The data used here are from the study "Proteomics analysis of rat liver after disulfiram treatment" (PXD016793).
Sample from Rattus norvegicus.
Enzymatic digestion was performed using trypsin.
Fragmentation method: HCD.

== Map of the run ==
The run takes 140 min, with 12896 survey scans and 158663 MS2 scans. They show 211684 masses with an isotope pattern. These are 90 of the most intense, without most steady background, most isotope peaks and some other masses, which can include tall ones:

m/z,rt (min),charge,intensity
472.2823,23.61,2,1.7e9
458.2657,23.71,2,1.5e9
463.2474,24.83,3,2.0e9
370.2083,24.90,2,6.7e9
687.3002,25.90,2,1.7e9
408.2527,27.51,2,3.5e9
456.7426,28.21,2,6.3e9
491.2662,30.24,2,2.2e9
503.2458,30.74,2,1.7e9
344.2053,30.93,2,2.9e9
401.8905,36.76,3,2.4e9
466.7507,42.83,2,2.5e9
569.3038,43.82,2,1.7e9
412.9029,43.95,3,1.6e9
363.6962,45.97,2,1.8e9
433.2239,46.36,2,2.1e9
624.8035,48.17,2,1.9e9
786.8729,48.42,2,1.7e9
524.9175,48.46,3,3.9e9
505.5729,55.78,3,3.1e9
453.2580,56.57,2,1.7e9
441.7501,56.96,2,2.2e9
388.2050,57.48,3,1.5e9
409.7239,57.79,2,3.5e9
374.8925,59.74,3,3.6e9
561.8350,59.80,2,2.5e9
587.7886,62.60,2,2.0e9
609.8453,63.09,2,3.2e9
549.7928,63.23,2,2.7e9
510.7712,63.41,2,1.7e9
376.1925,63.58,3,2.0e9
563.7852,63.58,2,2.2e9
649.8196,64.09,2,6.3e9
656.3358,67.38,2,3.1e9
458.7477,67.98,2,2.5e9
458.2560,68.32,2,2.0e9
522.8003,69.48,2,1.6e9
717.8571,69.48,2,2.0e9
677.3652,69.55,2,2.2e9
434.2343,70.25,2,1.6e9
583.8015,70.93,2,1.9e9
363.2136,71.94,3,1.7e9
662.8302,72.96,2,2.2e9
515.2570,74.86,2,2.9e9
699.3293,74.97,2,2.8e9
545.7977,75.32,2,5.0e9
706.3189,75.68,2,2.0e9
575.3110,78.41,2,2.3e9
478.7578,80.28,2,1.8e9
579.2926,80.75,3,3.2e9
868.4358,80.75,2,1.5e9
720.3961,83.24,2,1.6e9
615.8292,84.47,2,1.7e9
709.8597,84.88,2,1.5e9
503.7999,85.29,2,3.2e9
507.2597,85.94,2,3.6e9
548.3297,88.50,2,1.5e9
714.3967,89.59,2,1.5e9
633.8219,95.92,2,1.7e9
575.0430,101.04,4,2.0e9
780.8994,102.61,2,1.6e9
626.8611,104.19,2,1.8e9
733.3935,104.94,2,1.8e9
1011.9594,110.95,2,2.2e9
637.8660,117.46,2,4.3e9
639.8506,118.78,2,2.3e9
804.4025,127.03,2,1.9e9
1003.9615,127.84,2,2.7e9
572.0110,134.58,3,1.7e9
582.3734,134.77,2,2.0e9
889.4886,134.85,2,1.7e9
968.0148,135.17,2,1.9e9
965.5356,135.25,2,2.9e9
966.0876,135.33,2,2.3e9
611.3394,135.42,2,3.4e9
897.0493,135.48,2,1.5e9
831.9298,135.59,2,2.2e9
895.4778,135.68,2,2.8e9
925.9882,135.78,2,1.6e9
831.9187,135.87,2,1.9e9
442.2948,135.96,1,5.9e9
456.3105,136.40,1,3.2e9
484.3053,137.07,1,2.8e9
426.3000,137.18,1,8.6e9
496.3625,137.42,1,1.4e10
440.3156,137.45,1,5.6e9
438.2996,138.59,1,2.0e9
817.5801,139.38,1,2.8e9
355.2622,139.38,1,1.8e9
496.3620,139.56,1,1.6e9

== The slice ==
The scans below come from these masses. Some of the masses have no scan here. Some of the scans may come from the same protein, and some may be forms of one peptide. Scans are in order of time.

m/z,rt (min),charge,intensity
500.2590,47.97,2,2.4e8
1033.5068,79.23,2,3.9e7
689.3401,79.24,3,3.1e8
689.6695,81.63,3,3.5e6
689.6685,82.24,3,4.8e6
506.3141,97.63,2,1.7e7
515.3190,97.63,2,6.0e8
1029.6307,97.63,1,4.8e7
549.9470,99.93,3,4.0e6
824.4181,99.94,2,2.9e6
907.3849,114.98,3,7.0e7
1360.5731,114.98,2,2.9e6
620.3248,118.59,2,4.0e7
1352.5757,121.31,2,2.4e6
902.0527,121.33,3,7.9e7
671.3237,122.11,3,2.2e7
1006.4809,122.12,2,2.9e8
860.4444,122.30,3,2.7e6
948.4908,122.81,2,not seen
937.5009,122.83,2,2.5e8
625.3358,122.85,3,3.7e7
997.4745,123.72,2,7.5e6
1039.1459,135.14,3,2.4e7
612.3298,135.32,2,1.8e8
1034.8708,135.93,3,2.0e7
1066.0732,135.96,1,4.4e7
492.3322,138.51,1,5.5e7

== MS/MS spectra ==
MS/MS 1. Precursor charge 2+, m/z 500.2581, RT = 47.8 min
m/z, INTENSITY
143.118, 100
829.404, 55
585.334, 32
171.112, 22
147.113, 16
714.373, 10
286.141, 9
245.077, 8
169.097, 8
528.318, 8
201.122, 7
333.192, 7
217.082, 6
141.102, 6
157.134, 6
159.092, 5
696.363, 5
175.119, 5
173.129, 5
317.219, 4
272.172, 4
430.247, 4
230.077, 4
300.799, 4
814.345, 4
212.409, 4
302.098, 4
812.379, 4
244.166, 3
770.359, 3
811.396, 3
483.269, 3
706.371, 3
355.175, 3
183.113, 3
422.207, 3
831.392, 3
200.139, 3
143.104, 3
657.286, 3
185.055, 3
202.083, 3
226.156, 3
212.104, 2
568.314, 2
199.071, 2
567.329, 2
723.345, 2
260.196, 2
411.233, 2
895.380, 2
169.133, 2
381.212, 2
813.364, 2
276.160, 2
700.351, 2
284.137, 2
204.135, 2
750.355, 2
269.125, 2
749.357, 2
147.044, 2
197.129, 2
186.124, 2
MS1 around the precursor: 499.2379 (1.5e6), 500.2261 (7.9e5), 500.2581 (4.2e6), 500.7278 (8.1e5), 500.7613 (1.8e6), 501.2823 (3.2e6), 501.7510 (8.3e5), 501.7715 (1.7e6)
Marked peaks: y1 147.113; y2 260.196; y3 317.219; y5 528.318; y6 585.334; y7 714.373; y8 829.404; b2 171.112; b3 286.141; y7-H2O 696.363; y8-H2O 811.396; y8-NH3 812.379; a2 143.118; internal-PN 212.104; internal-DE-CO 217.082; internal-DE 245.077; internal-GPN 269.125; internal-DEG 302.098
Possible peptides:
1. GIDEGPNGLK [0.99]

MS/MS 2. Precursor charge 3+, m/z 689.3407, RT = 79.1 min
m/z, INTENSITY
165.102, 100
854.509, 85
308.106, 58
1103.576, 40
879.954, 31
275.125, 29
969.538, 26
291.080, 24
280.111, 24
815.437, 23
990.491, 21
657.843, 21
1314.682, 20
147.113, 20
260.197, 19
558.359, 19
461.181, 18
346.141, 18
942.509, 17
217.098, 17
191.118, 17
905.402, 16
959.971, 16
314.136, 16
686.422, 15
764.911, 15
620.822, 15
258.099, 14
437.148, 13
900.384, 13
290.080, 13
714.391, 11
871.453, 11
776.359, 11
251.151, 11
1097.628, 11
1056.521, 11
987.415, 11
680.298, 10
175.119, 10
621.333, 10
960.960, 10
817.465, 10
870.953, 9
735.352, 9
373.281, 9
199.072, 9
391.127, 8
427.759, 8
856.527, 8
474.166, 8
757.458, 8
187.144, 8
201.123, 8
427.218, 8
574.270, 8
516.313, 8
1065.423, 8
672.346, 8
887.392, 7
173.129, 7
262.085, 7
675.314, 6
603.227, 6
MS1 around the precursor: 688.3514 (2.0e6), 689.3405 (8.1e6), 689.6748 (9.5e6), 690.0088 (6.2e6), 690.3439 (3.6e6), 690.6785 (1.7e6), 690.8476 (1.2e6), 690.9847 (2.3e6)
Marked peaks: y1 147.113; y2 260.197; y3 373.281; y3 2+ 187.144; y5 558.359; y6 686.422; y7 757.458; y8 854.509; y8 2+ 427.759; y9 969.538; y10 1097.628; y12 1314.682; y12 2+ 657.843; y13 2+ 714.391; y14 2+ 764.911; y15 2+ 815.437; y16 2+ 879.954; y17 2+ 959.971; b2 308.106; b3 437.148; y11-NH3 2+ 620.822; y16-H2O 2+ 870.953; y16-NH3 2+ 871.453; a2 280.111; internal-C[+57.0215]E-CO 262.085; internal-C[+57.0215]E 290.080; internal-C[+57.0215]ET 391.127; internal-GC[+57.0215]KD 461.181
Possible peptides:
1. FC[+57.0215]ETTIGC[+57.0215]KDPAQGQLLK [0.99]

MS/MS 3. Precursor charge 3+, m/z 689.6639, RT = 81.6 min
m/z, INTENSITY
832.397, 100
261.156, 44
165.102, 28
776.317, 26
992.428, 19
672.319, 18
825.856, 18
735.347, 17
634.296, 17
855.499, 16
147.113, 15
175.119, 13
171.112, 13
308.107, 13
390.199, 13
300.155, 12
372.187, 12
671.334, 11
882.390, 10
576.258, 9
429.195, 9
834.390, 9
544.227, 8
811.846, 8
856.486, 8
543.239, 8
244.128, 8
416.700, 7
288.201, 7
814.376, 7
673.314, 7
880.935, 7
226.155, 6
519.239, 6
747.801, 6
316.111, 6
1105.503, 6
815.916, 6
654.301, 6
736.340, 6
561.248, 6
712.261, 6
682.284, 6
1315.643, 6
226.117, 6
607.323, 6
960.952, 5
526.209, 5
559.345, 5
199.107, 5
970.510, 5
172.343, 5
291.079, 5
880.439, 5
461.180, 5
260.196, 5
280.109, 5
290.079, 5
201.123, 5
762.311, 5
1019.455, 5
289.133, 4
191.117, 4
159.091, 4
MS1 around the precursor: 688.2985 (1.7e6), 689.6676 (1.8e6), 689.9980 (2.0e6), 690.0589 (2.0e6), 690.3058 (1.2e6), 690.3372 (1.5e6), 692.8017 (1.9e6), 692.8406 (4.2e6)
Relative to scan 2, this peptide measures about 0.97 Da heavier. The peaks in common include scan 2's b2, y1 and y2. Moved by the same mass, divided by the ion's charge: scan 2's y9 to 970.510, y12 to 1315.643, y15 2+ to 815.916, y16 2+ to 880.439.
Marked peaks: y1 147.113; y2 260.196; y5 559.345; y8 855.499; y9 970.510; y12 1315.643; y15 2+ 815.916; y16 2+ 880.439; b2 308.107; b17 2+ 960.952; b12-NH3 2+ 682.284; a2 280.109; y16 2+ iso1 880.935
Possible peptides:
1. FC[+57.0215]ETTIGC[+57.0215]KDPAQGQ[+0.9840]LLK [0.70]

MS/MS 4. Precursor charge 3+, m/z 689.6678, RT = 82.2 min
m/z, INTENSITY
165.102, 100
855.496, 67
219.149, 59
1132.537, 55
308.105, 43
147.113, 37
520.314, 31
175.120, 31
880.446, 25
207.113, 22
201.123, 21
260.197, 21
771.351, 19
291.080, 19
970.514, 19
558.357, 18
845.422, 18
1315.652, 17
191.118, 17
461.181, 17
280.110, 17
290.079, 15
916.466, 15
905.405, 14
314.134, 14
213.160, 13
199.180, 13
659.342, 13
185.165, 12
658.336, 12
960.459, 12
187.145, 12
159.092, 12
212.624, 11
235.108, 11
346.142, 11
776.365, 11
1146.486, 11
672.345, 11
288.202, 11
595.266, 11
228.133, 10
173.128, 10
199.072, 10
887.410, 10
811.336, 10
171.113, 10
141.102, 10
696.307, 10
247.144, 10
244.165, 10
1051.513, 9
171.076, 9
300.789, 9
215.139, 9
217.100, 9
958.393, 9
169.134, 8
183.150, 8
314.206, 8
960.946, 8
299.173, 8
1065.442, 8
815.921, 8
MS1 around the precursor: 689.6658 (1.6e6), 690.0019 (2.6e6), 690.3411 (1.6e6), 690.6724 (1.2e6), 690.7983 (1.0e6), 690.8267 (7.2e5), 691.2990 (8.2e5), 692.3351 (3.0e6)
Against scan 2, the neutral mass is about 0.98 Da heavier. Shared peaks include scan 2's b2, y1, y2, y3 2+ and y5. Moved by the same mass, divided by the ion's charge: that scan's y8 to 855.496, y9 to 970.514, y12 to 1315.652, y12 2+ to 658.336, y15 2+ to 815.921.
Marked peaks: y1 147.113; y2 260.197; y3 2+ 187.145; y5 558.357; y8 855.496; y9 970.514; y12 1315.652; y12 2+ 658.336; y15 2+ 815.921; y16 2+ 880.446; y17 2+ 960.459; b2 308.105; b17 2+ 960.946; a2 280.110; internal-GQL 299.173; internal-GC[+57.0215]KD 461.181
Possible peptides:
1. FC[+57.0215]ETTIGC[+57.0215]KDPAQ[+0.9840]GQLLK [0.95]

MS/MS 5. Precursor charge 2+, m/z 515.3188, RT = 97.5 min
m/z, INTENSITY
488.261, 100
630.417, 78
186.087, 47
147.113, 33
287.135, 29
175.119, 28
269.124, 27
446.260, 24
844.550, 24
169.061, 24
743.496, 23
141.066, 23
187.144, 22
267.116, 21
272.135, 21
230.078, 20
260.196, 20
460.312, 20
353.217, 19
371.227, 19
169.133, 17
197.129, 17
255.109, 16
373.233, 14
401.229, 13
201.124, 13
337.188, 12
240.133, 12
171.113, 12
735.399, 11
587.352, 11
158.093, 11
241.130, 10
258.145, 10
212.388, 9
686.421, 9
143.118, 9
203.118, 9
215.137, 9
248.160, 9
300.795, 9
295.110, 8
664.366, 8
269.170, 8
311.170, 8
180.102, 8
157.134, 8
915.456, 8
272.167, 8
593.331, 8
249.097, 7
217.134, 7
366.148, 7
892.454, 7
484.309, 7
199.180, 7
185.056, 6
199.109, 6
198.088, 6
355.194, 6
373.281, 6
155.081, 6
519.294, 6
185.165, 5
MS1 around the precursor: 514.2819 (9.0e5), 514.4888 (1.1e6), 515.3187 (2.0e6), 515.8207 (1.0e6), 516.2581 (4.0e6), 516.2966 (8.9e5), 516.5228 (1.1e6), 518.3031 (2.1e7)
Marked peaks: y1 147.113; y2 260.196; y3 373.281; y4 460.312; y6 630.417; y7 743.496; y8 844.550; b2 186.087; b3 287.135; b2-NH3 169.061; b3-H2O 269.124; a2 158.093; internal-GIS-H2O 240.133; internal-GIS 258.145; internal-IGIS 371.227
Possible peptides:
1. ANTIGISLIK [0.99]
Probably mixed in: M[+15.9949]FAAFPTTK [z=2] - y2 248.160; b2 295.110; b3 366.148; y4 446.260; y5 593.331; y6 664.366; y7 735.399

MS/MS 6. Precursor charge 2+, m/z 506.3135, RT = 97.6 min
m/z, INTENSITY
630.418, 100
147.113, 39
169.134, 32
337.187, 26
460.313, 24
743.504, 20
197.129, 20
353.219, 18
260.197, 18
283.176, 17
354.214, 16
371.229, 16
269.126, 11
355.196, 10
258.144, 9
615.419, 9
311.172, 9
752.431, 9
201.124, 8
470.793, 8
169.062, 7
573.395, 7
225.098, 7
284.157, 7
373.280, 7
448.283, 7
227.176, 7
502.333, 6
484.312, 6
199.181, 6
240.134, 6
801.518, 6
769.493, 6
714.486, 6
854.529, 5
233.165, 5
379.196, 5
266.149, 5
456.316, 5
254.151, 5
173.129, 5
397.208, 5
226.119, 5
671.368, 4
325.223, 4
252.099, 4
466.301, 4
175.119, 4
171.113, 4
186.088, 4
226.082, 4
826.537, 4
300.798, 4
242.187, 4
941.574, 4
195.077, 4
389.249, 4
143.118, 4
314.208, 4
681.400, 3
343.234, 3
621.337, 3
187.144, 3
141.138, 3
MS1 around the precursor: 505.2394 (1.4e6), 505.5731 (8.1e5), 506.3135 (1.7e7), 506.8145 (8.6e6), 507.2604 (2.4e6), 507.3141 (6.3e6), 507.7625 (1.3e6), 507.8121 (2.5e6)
Relative to scan 5, the neutral mass is about 18.01 Da lighter. The peaks in common include that scan's b2, y1, y2, y3, y4, y6 and y7. Moved by the same mass: that scan's b3 to 269.126, y8 to 826.537.
Marked peaks: y1 147.113; y2 260.197; y3 373.280; y4 460.313; y5 573.395; y6 630.418; y7 743.504; y8 826.537; y9 2+ 470.793; b2 186.088; b3 269.126; b8 752.431; y2-H2O 242.187; b2-NH3 169.062; b3-NH3 252.099; b7-H2O 621.337; internal-IG-CO 143.118; internal-T[-18.0106]I-CO 169.134; internal-IG 171.113; internal-IS-CO 173.129; internal-T[-18.0106]I 197.129; internal-LI-CO 199.181; internal-IS 201.124; internal-LI 227.176; internal-GIS-H2O 240.134; internal-T[-18.0106]IG 254.151; internal-GIS 258.144; internal-NT[-18.0106]I 311.172; internal-ISL 314.208; internal-IGIS 371.229
Possible peptides:
1. ANT[-18.0106]IGISLIK [0.90]

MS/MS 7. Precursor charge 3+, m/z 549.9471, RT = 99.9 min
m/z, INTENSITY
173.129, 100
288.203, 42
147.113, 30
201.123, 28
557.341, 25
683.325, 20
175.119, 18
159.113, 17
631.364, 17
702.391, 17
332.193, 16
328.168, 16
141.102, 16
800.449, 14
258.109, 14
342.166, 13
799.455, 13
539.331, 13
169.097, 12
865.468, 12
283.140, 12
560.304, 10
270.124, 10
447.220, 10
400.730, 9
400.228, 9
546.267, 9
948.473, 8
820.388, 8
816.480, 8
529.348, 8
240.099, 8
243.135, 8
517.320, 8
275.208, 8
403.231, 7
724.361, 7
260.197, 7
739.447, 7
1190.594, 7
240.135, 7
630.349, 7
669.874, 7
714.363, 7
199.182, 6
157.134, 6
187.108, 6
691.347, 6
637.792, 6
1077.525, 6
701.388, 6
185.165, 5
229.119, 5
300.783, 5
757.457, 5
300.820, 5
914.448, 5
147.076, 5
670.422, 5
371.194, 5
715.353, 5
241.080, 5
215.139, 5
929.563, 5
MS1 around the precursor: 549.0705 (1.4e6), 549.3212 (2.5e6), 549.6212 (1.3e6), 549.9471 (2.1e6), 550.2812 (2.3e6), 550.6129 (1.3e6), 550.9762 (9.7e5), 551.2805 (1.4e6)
Marked peaks: y1 147.113; y3 332.193; y4 447.220; y5 560.304; y6 691.347; y7 820.388; y9 1077.525; y12 2+ 724.361; b2 201.123; y12-H2O 2+ 715.353; b6-NH3 683.325; a2 173.129; internal-IEQ 371.194
Possible peptides:
1. SIEQLEKEMLN[+0.9840]GQK [0.99]

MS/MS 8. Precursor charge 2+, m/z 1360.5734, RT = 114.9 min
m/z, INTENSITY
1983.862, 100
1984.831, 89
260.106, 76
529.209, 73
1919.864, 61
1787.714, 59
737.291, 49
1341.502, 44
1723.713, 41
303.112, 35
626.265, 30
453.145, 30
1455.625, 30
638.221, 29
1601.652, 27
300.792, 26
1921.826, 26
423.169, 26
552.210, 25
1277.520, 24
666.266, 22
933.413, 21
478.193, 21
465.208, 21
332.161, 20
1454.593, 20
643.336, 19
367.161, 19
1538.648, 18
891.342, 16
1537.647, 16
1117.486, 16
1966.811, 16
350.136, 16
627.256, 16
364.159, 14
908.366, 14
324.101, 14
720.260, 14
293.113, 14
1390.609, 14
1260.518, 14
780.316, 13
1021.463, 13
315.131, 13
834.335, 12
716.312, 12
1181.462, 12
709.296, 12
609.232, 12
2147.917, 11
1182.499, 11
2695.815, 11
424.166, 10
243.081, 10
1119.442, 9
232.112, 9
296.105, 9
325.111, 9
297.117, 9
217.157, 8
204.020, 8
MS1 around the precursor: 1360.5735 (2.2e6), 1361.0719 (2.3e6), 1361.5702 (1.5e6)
Marked peaks: y2 303.112; y4 529.209; y5 666.266; y6 780.316; y7 908.366; y8 1021.463; y10 1341.502; y11 1454.593; y12 1601.652; y14 1787.714; y16 1983.862; b2 260.106; b3 423.169; b4 552.210; b5 609.232; b6 737.291; b7 834.335; b8 933.413; y4-CH4SO 465.208; y6-CH4SO 716.312; y7-NH3 891.342; y9-CH4SO 1117.486; y10-CH4SO 1277.520; y16-NH3 1966.811; b6-NH3 720.260; a2 232.112; a6 709.296; internal-YE 293.113; internal-C[+57.0215]Y-CO 296.105; internal-EGQ-H2O 297.117; internal-EGQ 315.131; internal-C[+57.0215]Y 324.101; internal-YEG 350.136; internal-HPE 364.159; internal-C[+57.0215]YE 453.145; internal-YEGQ 478.193
Possible peptides:
1. VC[+57.0215]YEGQPVGEFIC[+57.0215]C[+57.0215]LQNHPEHM[+15.9949] [0.99]

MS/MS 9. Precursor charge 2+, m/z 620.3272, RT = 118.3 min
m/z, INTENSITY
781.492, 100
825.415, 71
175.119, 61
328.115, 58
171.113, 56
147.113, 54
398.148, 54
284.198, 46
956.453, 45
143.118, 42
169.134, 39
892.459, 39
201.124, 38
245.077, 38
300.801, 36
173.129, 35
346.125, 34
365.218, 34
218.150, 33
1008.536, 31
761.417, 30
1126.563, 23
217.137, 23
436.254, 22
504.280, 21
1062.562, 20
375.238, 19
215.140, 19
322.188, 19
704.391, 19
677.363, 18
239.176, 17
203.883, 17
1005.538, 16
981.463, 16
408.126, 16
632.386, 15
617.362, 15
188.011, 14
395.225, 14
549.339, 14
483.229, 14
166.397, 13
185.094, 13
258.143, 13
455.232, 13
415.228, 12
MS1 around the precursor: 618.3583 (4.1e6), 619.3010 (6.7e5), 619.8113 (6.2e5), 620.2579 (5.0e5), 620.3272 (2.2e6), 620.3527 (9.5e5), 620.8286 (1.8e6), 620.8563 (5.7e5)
Marked peaks: y1 147.113; y2 218.150; y3 365.218; y4 436.254; y5 549.339; y7 825.415; y8 956.453; y10 1126.563; b2 171.113; b3 284.198; y2-NH3 201.124; y7-CH4SO 761.417; y8-CH4SO 892.459; y9-CH4SO 1005.538; y10-CH4SO 1062.562; a2 143.118; internal-MEM[+15.9949] 408.126
Possible peptides:
1. LGLMEM[+15.9949]IAFAK [0.99]

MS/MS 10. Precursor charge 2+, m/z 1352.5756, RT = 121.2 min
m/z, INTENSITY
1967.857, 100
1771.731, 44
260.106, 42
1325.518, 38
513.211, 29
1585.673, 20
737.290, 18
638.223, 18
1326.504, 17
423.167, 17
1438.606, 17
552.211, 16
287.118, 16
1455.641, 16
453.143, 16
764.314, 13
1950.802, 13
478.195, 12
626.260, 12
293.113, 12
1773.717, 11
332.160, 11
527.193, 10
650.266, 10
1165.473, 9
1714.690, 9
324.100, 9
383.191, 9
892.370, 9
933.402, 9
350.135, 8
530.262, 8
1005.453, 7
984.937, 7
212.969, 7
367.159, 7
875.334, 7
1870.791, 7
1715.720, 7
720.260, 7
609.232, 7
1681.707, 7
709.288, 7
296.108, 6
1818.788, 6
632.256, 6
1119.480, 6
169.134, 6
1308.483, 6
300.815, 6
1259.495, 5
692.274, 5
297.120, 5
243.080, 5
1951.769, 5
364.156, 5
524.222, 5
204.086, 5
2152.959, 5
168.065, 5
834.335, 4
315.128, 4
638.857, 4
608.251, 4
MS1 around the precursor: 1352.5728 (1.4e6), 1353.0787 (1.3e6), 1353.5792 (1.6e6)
Against scan 8, the neutral mass is about 16.00 Da lighter. Recurring here: that scan's b2, b3, b4, b5, b6, b7 and b8. Moved by the same mass: that scan's y2 to 287.118, y4 to 513.211, y5 to 650.266, y6 to 764.314, y7 to 892.370.
Marked peaks: y2 287.118; y4 513.211; y5 650.266; y6 764.314; y7 892.370; y8 1005.453; y9 1165.473; y10 1325.518; y11 1438.606; y12 1585.673; y13 1714.690; y14 1771.731; y15 1870.791; y16 1967.857; y18 2152.959; b2 260.106; b3 423.167; b4 552.211; b5 609.232; b6 737.290; b7 834.335; b8 933.402; b10 1119.480; y5-H2O 632.256; y7-NH3 875.334; y10-NH3 1308.483; y16-NH3 1950.802; b6-NH3 720.260; b14-H2O 1681.707; internal-YE 293.113; internal-EGQ-H2O 297.120; internal-EGQ 315.128; internal-C[+57.0215]Y 324.100; internal-YEG 350.135; internal-PVGE 383.191; internal-C[+57.0215]YE 453.143; internal-YEGQ 478.195; internal-PVGEF 530.262
Possible peptides:
1. VC[+57.0215]YEGQPVGEFIC[+57.0215]C[+57.0215]LQNHPEHM [0.99]

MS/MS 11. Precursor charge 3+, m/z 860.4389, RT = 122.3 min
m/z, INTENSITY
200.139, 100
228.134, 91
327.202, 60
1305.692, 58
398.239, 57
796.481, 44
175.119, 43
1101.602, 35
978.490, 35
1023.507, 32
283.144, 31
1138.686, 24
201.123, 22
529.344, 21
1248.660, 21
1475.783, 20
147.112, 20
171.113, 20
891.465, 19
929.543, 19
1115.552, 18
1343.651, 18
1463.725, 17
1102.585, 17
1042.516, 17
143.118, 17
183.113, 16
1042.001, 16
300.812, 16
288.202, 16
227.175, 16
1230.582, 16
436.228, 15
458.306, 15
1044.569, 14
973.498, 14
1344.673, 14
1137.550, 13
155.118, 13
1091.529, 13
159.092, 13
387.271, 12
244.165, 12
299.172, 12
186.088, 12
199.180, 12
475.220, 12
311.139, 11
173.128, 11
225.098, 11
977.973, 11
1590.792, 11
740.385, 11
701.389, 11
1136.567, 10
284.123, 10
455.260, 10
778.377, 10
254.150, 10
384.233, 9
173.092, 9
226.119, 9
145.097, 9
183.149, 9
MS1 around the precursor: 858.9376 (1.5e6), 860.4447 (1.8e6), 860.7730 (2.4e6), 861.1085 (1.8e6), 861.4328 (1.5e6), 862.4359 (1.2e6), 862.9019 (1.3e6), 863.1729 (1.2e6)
Marked peaks: y1 175.119; y2 288.202; y3 387.271; y4 458.306; y5 529.344; y8 929.543; y9 1044.569; y10 1101.602; y11 1248.660; y12 1305.692; y14 1475.783; y15 1590.792; y18 2+ 977.973; y20 2+ 1042.001; y21 2+ 1091.529; b2 228.134; b3 327.202; b4 398.239; y13-NH3 2+ 701.389; b23-H2O 2+ 1137.550; a2 200.139; internal-VA-CO 143.118; internal-VA 171.113; internal-GAG 186.088; internal-AVGA 299.172
Possible peptides:
1. NIVAVGAGFC[+57.0215]DGLGFGDNTK[+57.0215]AAVIR [0.70]

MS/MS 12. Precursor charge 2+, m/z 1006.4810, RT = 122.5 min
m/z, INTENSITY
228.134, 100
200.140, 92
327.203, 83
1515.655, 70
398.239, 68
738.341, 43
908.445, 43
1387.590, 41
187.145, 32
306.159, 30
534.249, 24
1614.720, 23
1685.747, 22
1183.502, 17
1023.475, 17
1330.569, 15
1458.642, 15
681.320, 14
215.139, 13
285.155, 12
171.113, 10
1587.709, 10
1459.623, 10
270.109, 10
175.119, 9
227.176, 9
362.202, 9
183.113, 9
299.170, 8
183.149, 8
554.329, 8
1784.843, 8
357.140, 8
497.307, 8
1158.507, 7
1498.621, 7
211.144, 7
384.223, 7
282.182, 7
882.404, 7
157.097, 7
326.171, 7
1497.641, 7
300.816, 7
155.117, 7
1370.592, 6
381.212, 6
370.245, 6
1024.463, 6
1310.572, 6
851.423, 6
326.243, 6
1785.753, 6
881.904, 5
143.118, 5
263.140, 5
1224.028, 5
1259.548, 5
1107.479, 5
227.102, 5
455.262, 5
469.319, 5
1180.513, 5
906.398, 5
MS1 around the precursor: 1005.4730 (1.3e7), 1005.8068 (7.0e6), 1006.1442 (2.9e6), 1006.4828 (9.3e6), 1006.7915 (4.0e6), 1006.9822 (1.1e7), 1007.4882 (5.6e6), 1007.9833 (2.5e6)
Marked peaks: y3 362.202; y5 534.249; y6 681.320; y7 738.341; y8 851.423; y9 908.445; y10 1023.475; y11 1183.502; y12 1330.569; y13 1387.590; y14 1458.642; y15 1515.655; y16 1614.720; y17 1685.747; y18 1784.843; b2 228.134; b3 327.203; b4 398.239; b5 497.307; b6 554.329; y15-H2O 1497.641; y15-NH3 1498.621; b4-NH3 381.212; a2 200.140; a4 370.245; internal-VA-CO 143.118; internal-VG 157.097; internal-VA 171.113; internal-VGAG 285.155; internal-AVGA 299.170
Possible peptides:
1. NIVAVGAGFC[+57.0215]DGLGFGDNTK [0.99]

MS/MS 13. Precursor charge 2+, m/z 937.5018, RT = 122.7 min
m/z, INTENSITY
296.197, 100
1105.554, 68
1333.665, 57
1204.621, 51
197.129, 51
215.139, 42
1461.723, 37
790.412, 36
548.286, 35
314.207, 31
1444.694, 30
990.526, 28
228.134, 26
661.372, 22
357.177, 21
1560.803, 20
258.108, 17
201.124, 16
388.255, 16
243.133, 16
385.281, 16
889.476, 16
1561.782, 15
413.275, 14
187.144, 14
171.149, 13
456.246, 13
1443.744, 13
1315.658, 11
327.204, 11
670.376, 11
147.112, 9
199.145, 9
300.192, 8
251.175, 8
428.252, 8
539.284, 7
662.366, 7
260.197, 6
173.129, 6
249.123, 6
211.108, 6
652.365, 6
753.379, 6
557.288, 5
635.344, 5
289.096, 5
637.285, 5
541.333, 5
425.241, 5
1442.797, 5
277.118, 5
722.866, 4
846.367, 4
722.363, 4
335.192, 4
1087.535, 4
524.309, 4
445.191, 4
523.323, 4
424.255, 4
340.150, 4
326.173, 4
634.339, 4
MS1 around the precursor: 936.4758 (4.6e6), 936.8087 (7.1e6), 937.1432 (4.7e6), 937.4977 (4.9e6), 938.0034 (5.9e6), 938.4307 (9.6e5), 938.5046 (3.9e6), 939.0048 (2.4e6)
Marked peaks: y1 147.112; y2 260.197; y4 388.255; y5 548.286; y6 661.372; y7 790.412; y8 889.476; y9 990.526; y10 1105.554; y11 1204.621; y12 1333.665; y13 1461.723; y14 1560.803; b2 215.139; b3 314.207; b4 413.275; b5 541.333; b6 670.376; y10-H2O 1087.535; y12-H2O 1315.658; y13-NH3 1444.694; y13-H2O 2+ 722.363; b2-H2O 197.129; b3-H2O 296.197; b5-H2O 523.323; b5-NH3 524.309; b6-H2O 652.365; a2 187.144; a4 385.281; internal-VV-CO 171.149; internal-TV-CO 173.129; internal-VV 199.145; internal-TV 201.124; internal-VQ 228.134; internal-EI 243.133; internal-QE 258.108; internal-C[+57.0215]GA 289.096; internal-TVV 300.192; internal-VVQ 327.204; internal-VQE 357.177; internal-TVVQ 428.252; internal-EVDT 445.191; internal-VVQE 456.246; y13-H2O 2+ iso1 722.866
Possible peptides:
1. ITVVQEVDTVEIC[+57.0215]GALK [0.99]

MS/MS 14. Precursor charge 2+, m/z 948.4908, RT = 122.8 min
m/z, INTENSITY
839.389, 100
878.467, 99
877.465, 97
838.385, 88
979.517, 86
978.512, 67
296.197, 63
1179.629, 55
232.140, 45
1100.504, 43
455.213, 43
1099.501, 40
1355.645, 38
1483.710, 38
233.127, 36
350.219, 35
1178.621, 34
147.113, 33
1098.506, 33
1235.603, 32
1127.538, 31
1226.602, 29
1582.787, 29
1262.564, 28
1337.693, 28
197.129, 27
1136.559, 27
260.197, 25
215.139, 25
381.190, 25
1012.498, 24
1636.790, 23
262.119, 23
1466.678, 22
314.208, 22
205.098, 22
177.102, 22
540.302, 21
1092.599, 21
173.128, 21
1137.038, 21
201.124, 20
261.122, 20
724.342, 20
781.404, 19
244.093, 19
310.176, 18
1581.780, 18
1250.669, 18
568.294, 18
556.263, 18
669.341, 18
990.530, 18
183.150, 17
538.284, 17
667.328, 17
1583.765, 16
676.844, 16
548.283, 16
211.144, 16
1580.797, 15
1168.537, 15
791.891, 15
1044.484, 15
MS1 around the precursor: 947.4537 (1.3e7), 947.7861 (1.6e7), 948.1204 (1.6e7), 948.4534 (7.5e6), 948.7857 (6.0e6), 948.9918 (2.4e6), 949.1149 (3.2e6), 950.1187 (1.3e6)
Against scan 13, the neutral mass is about 21.98 Da heavier. Shared peaks include that scan's b2, b3, y1, y2, y5 and y9. Shifted by that mass: scan 13's y10 to 1127.538, y11 to 1226.602, y12 to 1355.645, y13 to 1483.710, y14 to 1582.787.
Marked peaks: y1 147.113; y2 260.197; y5 548.283; y9 990.530; y10 1127.538; y11 1226.602; y12 1355.645; y13 1483.710; y14 1582.787; y14 2+ 791.891; b2 215.139; b3 314.208; b11 1235.603; b15 1636.790; y13-NH3 1466.678; b2-H2O 197.129; b3-H2O 296.197
Possible peptides:
1. ITVVQEVDTVEIC[+57.0215]GALK and a sodium ion in place of a proton (+21.982 Da), position not fixed by the fragments [0.90]

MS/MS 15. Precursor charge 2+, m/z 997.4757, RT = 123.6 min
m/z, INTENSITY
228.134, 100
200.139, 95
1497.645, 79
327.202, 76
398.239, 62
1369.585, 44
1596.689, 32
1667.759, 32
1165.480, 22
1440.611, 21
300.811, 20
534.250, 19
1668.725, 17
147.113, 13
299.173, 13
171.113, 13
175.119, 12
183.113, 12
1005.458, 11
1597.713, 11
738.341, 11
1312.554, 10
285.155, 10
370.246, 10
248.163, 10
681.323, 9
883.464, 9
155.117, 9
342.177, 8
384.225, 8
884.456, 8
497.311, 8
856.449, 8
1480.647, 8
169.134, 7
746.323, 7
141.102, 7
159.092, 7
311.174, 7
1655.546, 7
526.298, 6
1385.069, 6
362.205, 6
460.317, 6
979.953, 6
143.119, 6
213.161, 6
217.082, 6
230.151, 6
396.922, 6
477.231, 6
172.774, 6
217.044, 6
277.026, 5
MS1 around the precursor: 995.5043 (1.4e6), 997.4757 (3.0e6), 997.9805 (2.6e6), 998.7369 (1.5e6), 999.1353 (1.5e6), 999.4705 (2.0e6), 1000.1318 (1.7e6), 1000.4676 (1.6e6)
Relative to scan 12, the neutral mass is about 18.01 Da lighter. Recurring here: scan 12's b2, b3, b4, b5, y3, y5, y6 and y7. Shifted by that mass: scan 12's y10 to 1005.458, y11 to 1165.480, y12 to 1312.554, y13 to 1369.585, y14 to 1440.611.
Marked peaks: y1 147.113; y2 248.163; y3 362.205; y4 477.231; y5 534.250; y6 681.323; y7 738.341; y10 1005.458; y11 1165.480; y12 1312.554; y13 1369.585; y14 1440.611; y15 1497.645; y16 1596.689; y17 1667.759; b2 228.134; b3 327.202; b4 398.239; b5 497.311; y2-H2O 230.151; a2 200.139; a4 370.246; internal-VA-CO 143.119; internal-VA 171.113; internal-IV 213.161; internal-VGAG 285.155; internal-AVGA 299.173
Possible peptides:
1. NIVAVGAGFC[+57.0215]D[-18.0106]GLGFGDNTK [0.85]

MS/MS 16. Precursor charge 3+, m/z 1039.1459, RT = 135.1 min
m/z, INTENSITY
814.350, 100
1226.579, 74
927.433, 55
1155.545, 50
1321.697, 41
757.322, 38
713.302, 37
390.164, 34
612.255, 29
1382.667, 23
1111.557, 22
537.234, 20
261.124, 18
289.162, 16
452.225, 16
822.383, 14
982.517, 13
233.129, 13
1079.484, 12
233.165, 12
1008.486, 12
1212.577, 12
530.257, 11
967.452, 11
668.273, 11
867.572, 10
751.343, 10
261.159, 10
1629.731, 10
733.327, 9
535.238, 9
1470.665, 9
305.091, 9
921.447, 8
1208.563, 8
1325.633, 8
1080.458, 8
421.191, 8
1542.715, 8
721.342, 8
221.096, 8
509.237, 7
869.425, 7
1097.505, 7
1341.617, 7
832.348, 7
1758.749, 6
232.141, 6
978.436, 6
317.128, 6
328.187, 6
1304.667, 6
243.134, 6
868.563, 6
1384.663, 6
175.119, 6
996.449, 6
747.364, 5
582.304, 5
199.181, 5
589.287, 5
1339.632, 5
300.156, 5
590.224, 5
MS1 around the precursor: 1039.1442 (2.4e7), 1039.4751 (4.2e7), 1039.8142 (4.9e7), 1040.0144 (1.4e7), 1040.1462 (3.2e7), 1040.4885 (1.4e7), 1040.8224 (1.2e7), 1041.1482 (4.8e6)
Marked peaks: y1 175.119; y2 232.141; y3 289.162; y4 452.225; y5 612.255; y6 713.302; y7 814.350; y8 927.433; y10 1155.545; y11 1226.579; y13 1382.667; y14 1542.715; y15 1629.731; b2 261.159; b3 421.191; b7 751.343; b10 996.449; b11 1097.505; y11-H2O 1208.563; b7-H2O 733.327; b10-H2O 978.436; b11-H2O 1079.484; b13-H2O 1339.632; a2 233.165; internal-LE 243.134; internal-ADL 300.156; internal-C[+57.0215]SG 305.091; internal-C[+57.0215]GV 317.128
Possible peptides:
1. LFC[+57.0215]SGSVSSATFLESC[+57.0215]GVADLITTC[+57.0215]YGGR [0.99]

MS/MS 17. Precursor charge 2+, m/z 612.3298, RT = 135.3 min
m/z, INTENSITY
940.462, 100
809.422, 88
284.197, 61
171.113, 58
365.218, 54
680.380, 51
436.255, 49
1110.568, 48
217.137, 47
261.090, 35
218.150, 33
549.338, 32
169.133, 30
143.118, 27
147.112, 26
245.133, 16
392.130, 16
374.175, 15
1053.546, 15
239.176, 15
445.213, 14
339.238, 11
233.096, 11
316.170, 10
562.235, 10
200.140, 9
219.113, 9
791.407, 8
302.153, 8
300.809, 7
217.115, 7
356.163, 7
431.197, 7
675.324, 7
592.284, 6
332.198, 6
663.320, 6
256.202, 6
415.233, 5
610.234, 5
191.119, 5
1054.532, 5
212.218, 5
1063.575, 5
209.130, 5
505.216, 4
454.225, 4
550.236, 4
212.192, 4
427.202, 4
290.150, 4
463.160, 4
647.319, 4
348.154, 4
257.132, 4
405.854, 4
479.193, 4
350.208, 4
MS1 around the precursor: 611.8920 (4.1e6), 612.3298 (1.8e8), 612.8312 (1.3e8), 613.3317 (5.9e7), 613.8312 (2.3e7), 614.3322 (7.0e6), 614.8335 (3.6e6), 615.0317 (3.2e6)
Against scan 9, the neutral mass is about 15.99 Da lighter. Shared peaks include scan 9's b2, b3, y1, y2, y3, y4 and y5. Moved by the same mass: scan 9's y7 to 809.422, y8 to 940.462, y10 to 1110.568.
Marked peaks: y1 147.112; y2 218.150; y3 365.218; y4 436.255; y5 549.338; y6 680.380; y7 809.422; y8 940.462; y9 1053.546; y10 1110.568; b2 171.113; b3 284.197; b4 415.233; b6 675.324; y2-H2O 200.140; y7-H2O 791.407; a2 143.118; a3 256.202; internal-AF-CO 191.119; internal-LM-CO 217.137; internal-AF 219.113; internal-ME-CO 233.096; internal-LM 245.133; internal-ME 261.090; internal-AFA 290.150; internal-GLM 302.153; internal-MIA 316.170; internal-IAF 332.198; internal-LME-H2O 356.163; internal-LME 374.175; internal-MEM 392.130; internal-GLME 431.197; internal-EMIA 445.213; internal-LMEM 505.216
Possible peptides:
1. LGLMEMIAFAK [0.99]

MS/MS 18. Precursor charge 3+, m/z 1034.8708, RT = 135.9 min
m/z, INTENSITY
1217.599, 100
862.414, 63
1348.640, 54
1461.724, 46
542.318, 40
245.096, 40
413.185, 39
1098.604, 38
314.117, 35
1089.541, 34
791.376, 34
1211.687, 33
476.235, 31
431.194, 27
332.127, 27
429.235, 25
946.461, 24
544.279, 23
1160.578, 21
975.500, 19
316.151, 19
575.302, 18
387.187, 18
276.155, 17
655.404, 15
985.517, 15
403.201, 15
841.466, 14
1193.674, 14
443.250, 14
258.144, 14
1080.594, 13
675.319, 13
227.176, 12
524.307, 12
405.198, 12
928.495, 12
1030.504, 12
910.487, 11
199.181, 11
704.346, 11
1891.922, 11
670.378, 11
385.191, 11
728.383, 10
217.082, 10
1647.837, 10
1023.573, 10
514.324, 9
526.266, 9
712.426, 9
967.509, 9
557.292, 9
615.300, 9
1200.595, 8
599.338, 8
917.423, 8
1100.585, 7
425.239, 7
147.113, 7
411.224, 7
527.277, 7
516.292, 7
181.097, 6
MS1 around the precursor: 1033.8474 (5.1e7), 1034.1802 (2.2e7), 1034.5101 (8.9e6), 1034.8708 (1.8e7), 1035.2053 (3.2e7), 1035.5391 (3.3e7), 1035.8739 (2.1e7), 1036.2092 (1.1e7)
Marked peaks: y1 147.113; y2 276.155; y3 405.198; y4 476.235; y5 575.302; y6 704.346; y7 791.376; y8 862.414; y9 975.500; y10 1089.541; y11 1160.578; y12 1217.599; y13 1348.640; y14 1461.724; y16 1647.837; y18 1891.922; y18 2+ 946.461; b2 227.176; b4 443.250; b5 542.318; b6 655.404; b7 712.426; b8 841.466; b9 928.495; b11 1098.604; b12 1211.687; y2-H2O 258.144; y3-H2O 387.187; y5-H2O 557.292; b4-H2O 425.239; b5-H2O 524.307; b9-H2O 910.487; b10-H2O 1023.573; b11-H2O 1080.594; b12-H2O 1193.674; a2 199.181; a5 514.324; internal-SE 217.082; internal-PM[+15.9949] 245.096; internal-PM[+15.9949]S-H2O 314.117; internal-SEV 316.151; internal-PM[+15.9949]S 332.127; internal-ISEV 429.235; internal-PM[+15.9949]SV 431.194; internal-PM[+15.9949]SVL 544.279; internal-PM[+15.9949]SVLM 675.319
Possible peptides:
1. LISEVIGESLGIPM[+15.9949]SVLMGANIASEVAEEK [0.99]

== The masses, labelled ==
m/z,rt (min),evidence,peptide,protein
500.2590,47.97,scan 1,GIDEGPNGLK,Gpd1
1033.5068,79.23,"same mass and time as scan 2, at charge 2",FC[+57.0215]ETTIGC[+57.0215]KDPAQGQLLK,Gpd1
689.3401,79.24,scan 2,FC[+57.0215]ETTIGC[+57.0215]KDPAQGQLLK,Gpd1
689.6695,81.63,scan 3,FC[+57.0215]ETTIGC[+57.0215]KDPAQGQ[+0.9840]LLK (uncertain),"Gpd1, if the peptide is right"
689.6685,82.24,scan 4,FC[+57.0215]ETTIGC[+57.0215]KDPAQ[+0.9840]GQLLK,Gpd1
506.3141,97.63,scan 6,ANT[-18.0106]IGISLIK,Gpd1
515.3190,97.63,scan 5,ANTIGISLIK,Gpd1
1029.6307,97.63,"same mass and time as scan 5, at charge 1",ANTIGISLIK,Gpd1
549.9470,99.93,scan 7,SIEQLEKEMLN[+0.9840]GQK,Gpd1
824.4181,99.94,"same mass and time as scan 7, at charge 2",SIEQLEKEMLN[+0.9840]GQK,Gpd1
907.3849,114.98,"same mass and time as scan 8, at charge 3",VC[+57.0215]YEGQPVGEFIC[+57.0215]C[+57.0215]LQNHPEHM[+15.9949],Gpd1
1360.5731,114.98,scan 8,VC[+57.0215]YEGQPVGEFIC[+57.0215]C[+57.0215]LQNHPEHM[+15.9949],Gpd1
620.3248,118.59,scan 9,LGLMEM[+15.9949]IAFAK,Gpd1
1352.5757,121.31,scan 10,VC[+57.0215]YEGQPVGEFIC[+57.0215]C[+57.0215]LQNHPEHM,Gpd1
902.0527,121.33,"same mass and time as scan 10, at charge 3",VC[+57.0215]YEGQPVGEFIC[+57.0215]C[+57.0215]LQNHPEHM,Gpd1
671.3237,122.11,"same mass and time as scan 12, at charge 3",NIVAVGAGFC[+57.0215]DGLGFGDNTK,Gpd1
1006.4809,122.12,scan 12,NIVAVGAGFC[+57.0215]DGLGFGDNTK,Gpd1
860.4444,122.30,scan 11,NIVAVGAGFC[+57.0215]DGLGFGDNTK[+57.0215]AAVIR (uncertain),"Gpd1, if the peptide is right"
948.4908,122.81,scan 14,ITVVQEVDTVEIC[+57.0215]GALK with a sodium ion in place of a proton (+21.982 Da) (unlocalised),Gpd1
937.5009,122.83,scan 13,ITVVQEVDTVEIC[+57.0215]GALK,Gpd1
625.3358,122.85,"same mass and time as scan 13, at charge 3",ITVVQEVDTVEIC[+57.0215]GALK,Gpd1
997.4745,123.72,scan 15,NIVAVGAGFC[+57.0215]D[-18.0106]GLGFGDNTK,Gpd1
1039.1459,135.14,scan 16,LFC[+57.0215]SGSVSSATFLESC[+57.0215]GVADLITTC[+57.0215]YGGR,Gpd1
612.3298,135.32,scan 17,LGLMEMIAFAK,Gpd1
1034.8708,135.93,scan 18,LISEVIGESLGIPM[+15.9949]SVLMGANIASEVAEEK,Gpd1
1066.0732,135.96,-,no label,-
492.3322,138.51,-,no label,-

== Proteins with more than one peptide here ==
- Scans 1, 2, 4, 5, 6, 7, 8, 9, 10, 12, 13, 14, 15, 16, 17 and 18: 10 peptides of Glycerol-3-phosphate dehydrogenase [NAD(+)], cytoplasmic (Gpd1, O35077). These scans cover residues 111-178, 188-224, 230-269, 283-296 and 328-349 of its 349 residues. Scans 3 and 11 may belong here too.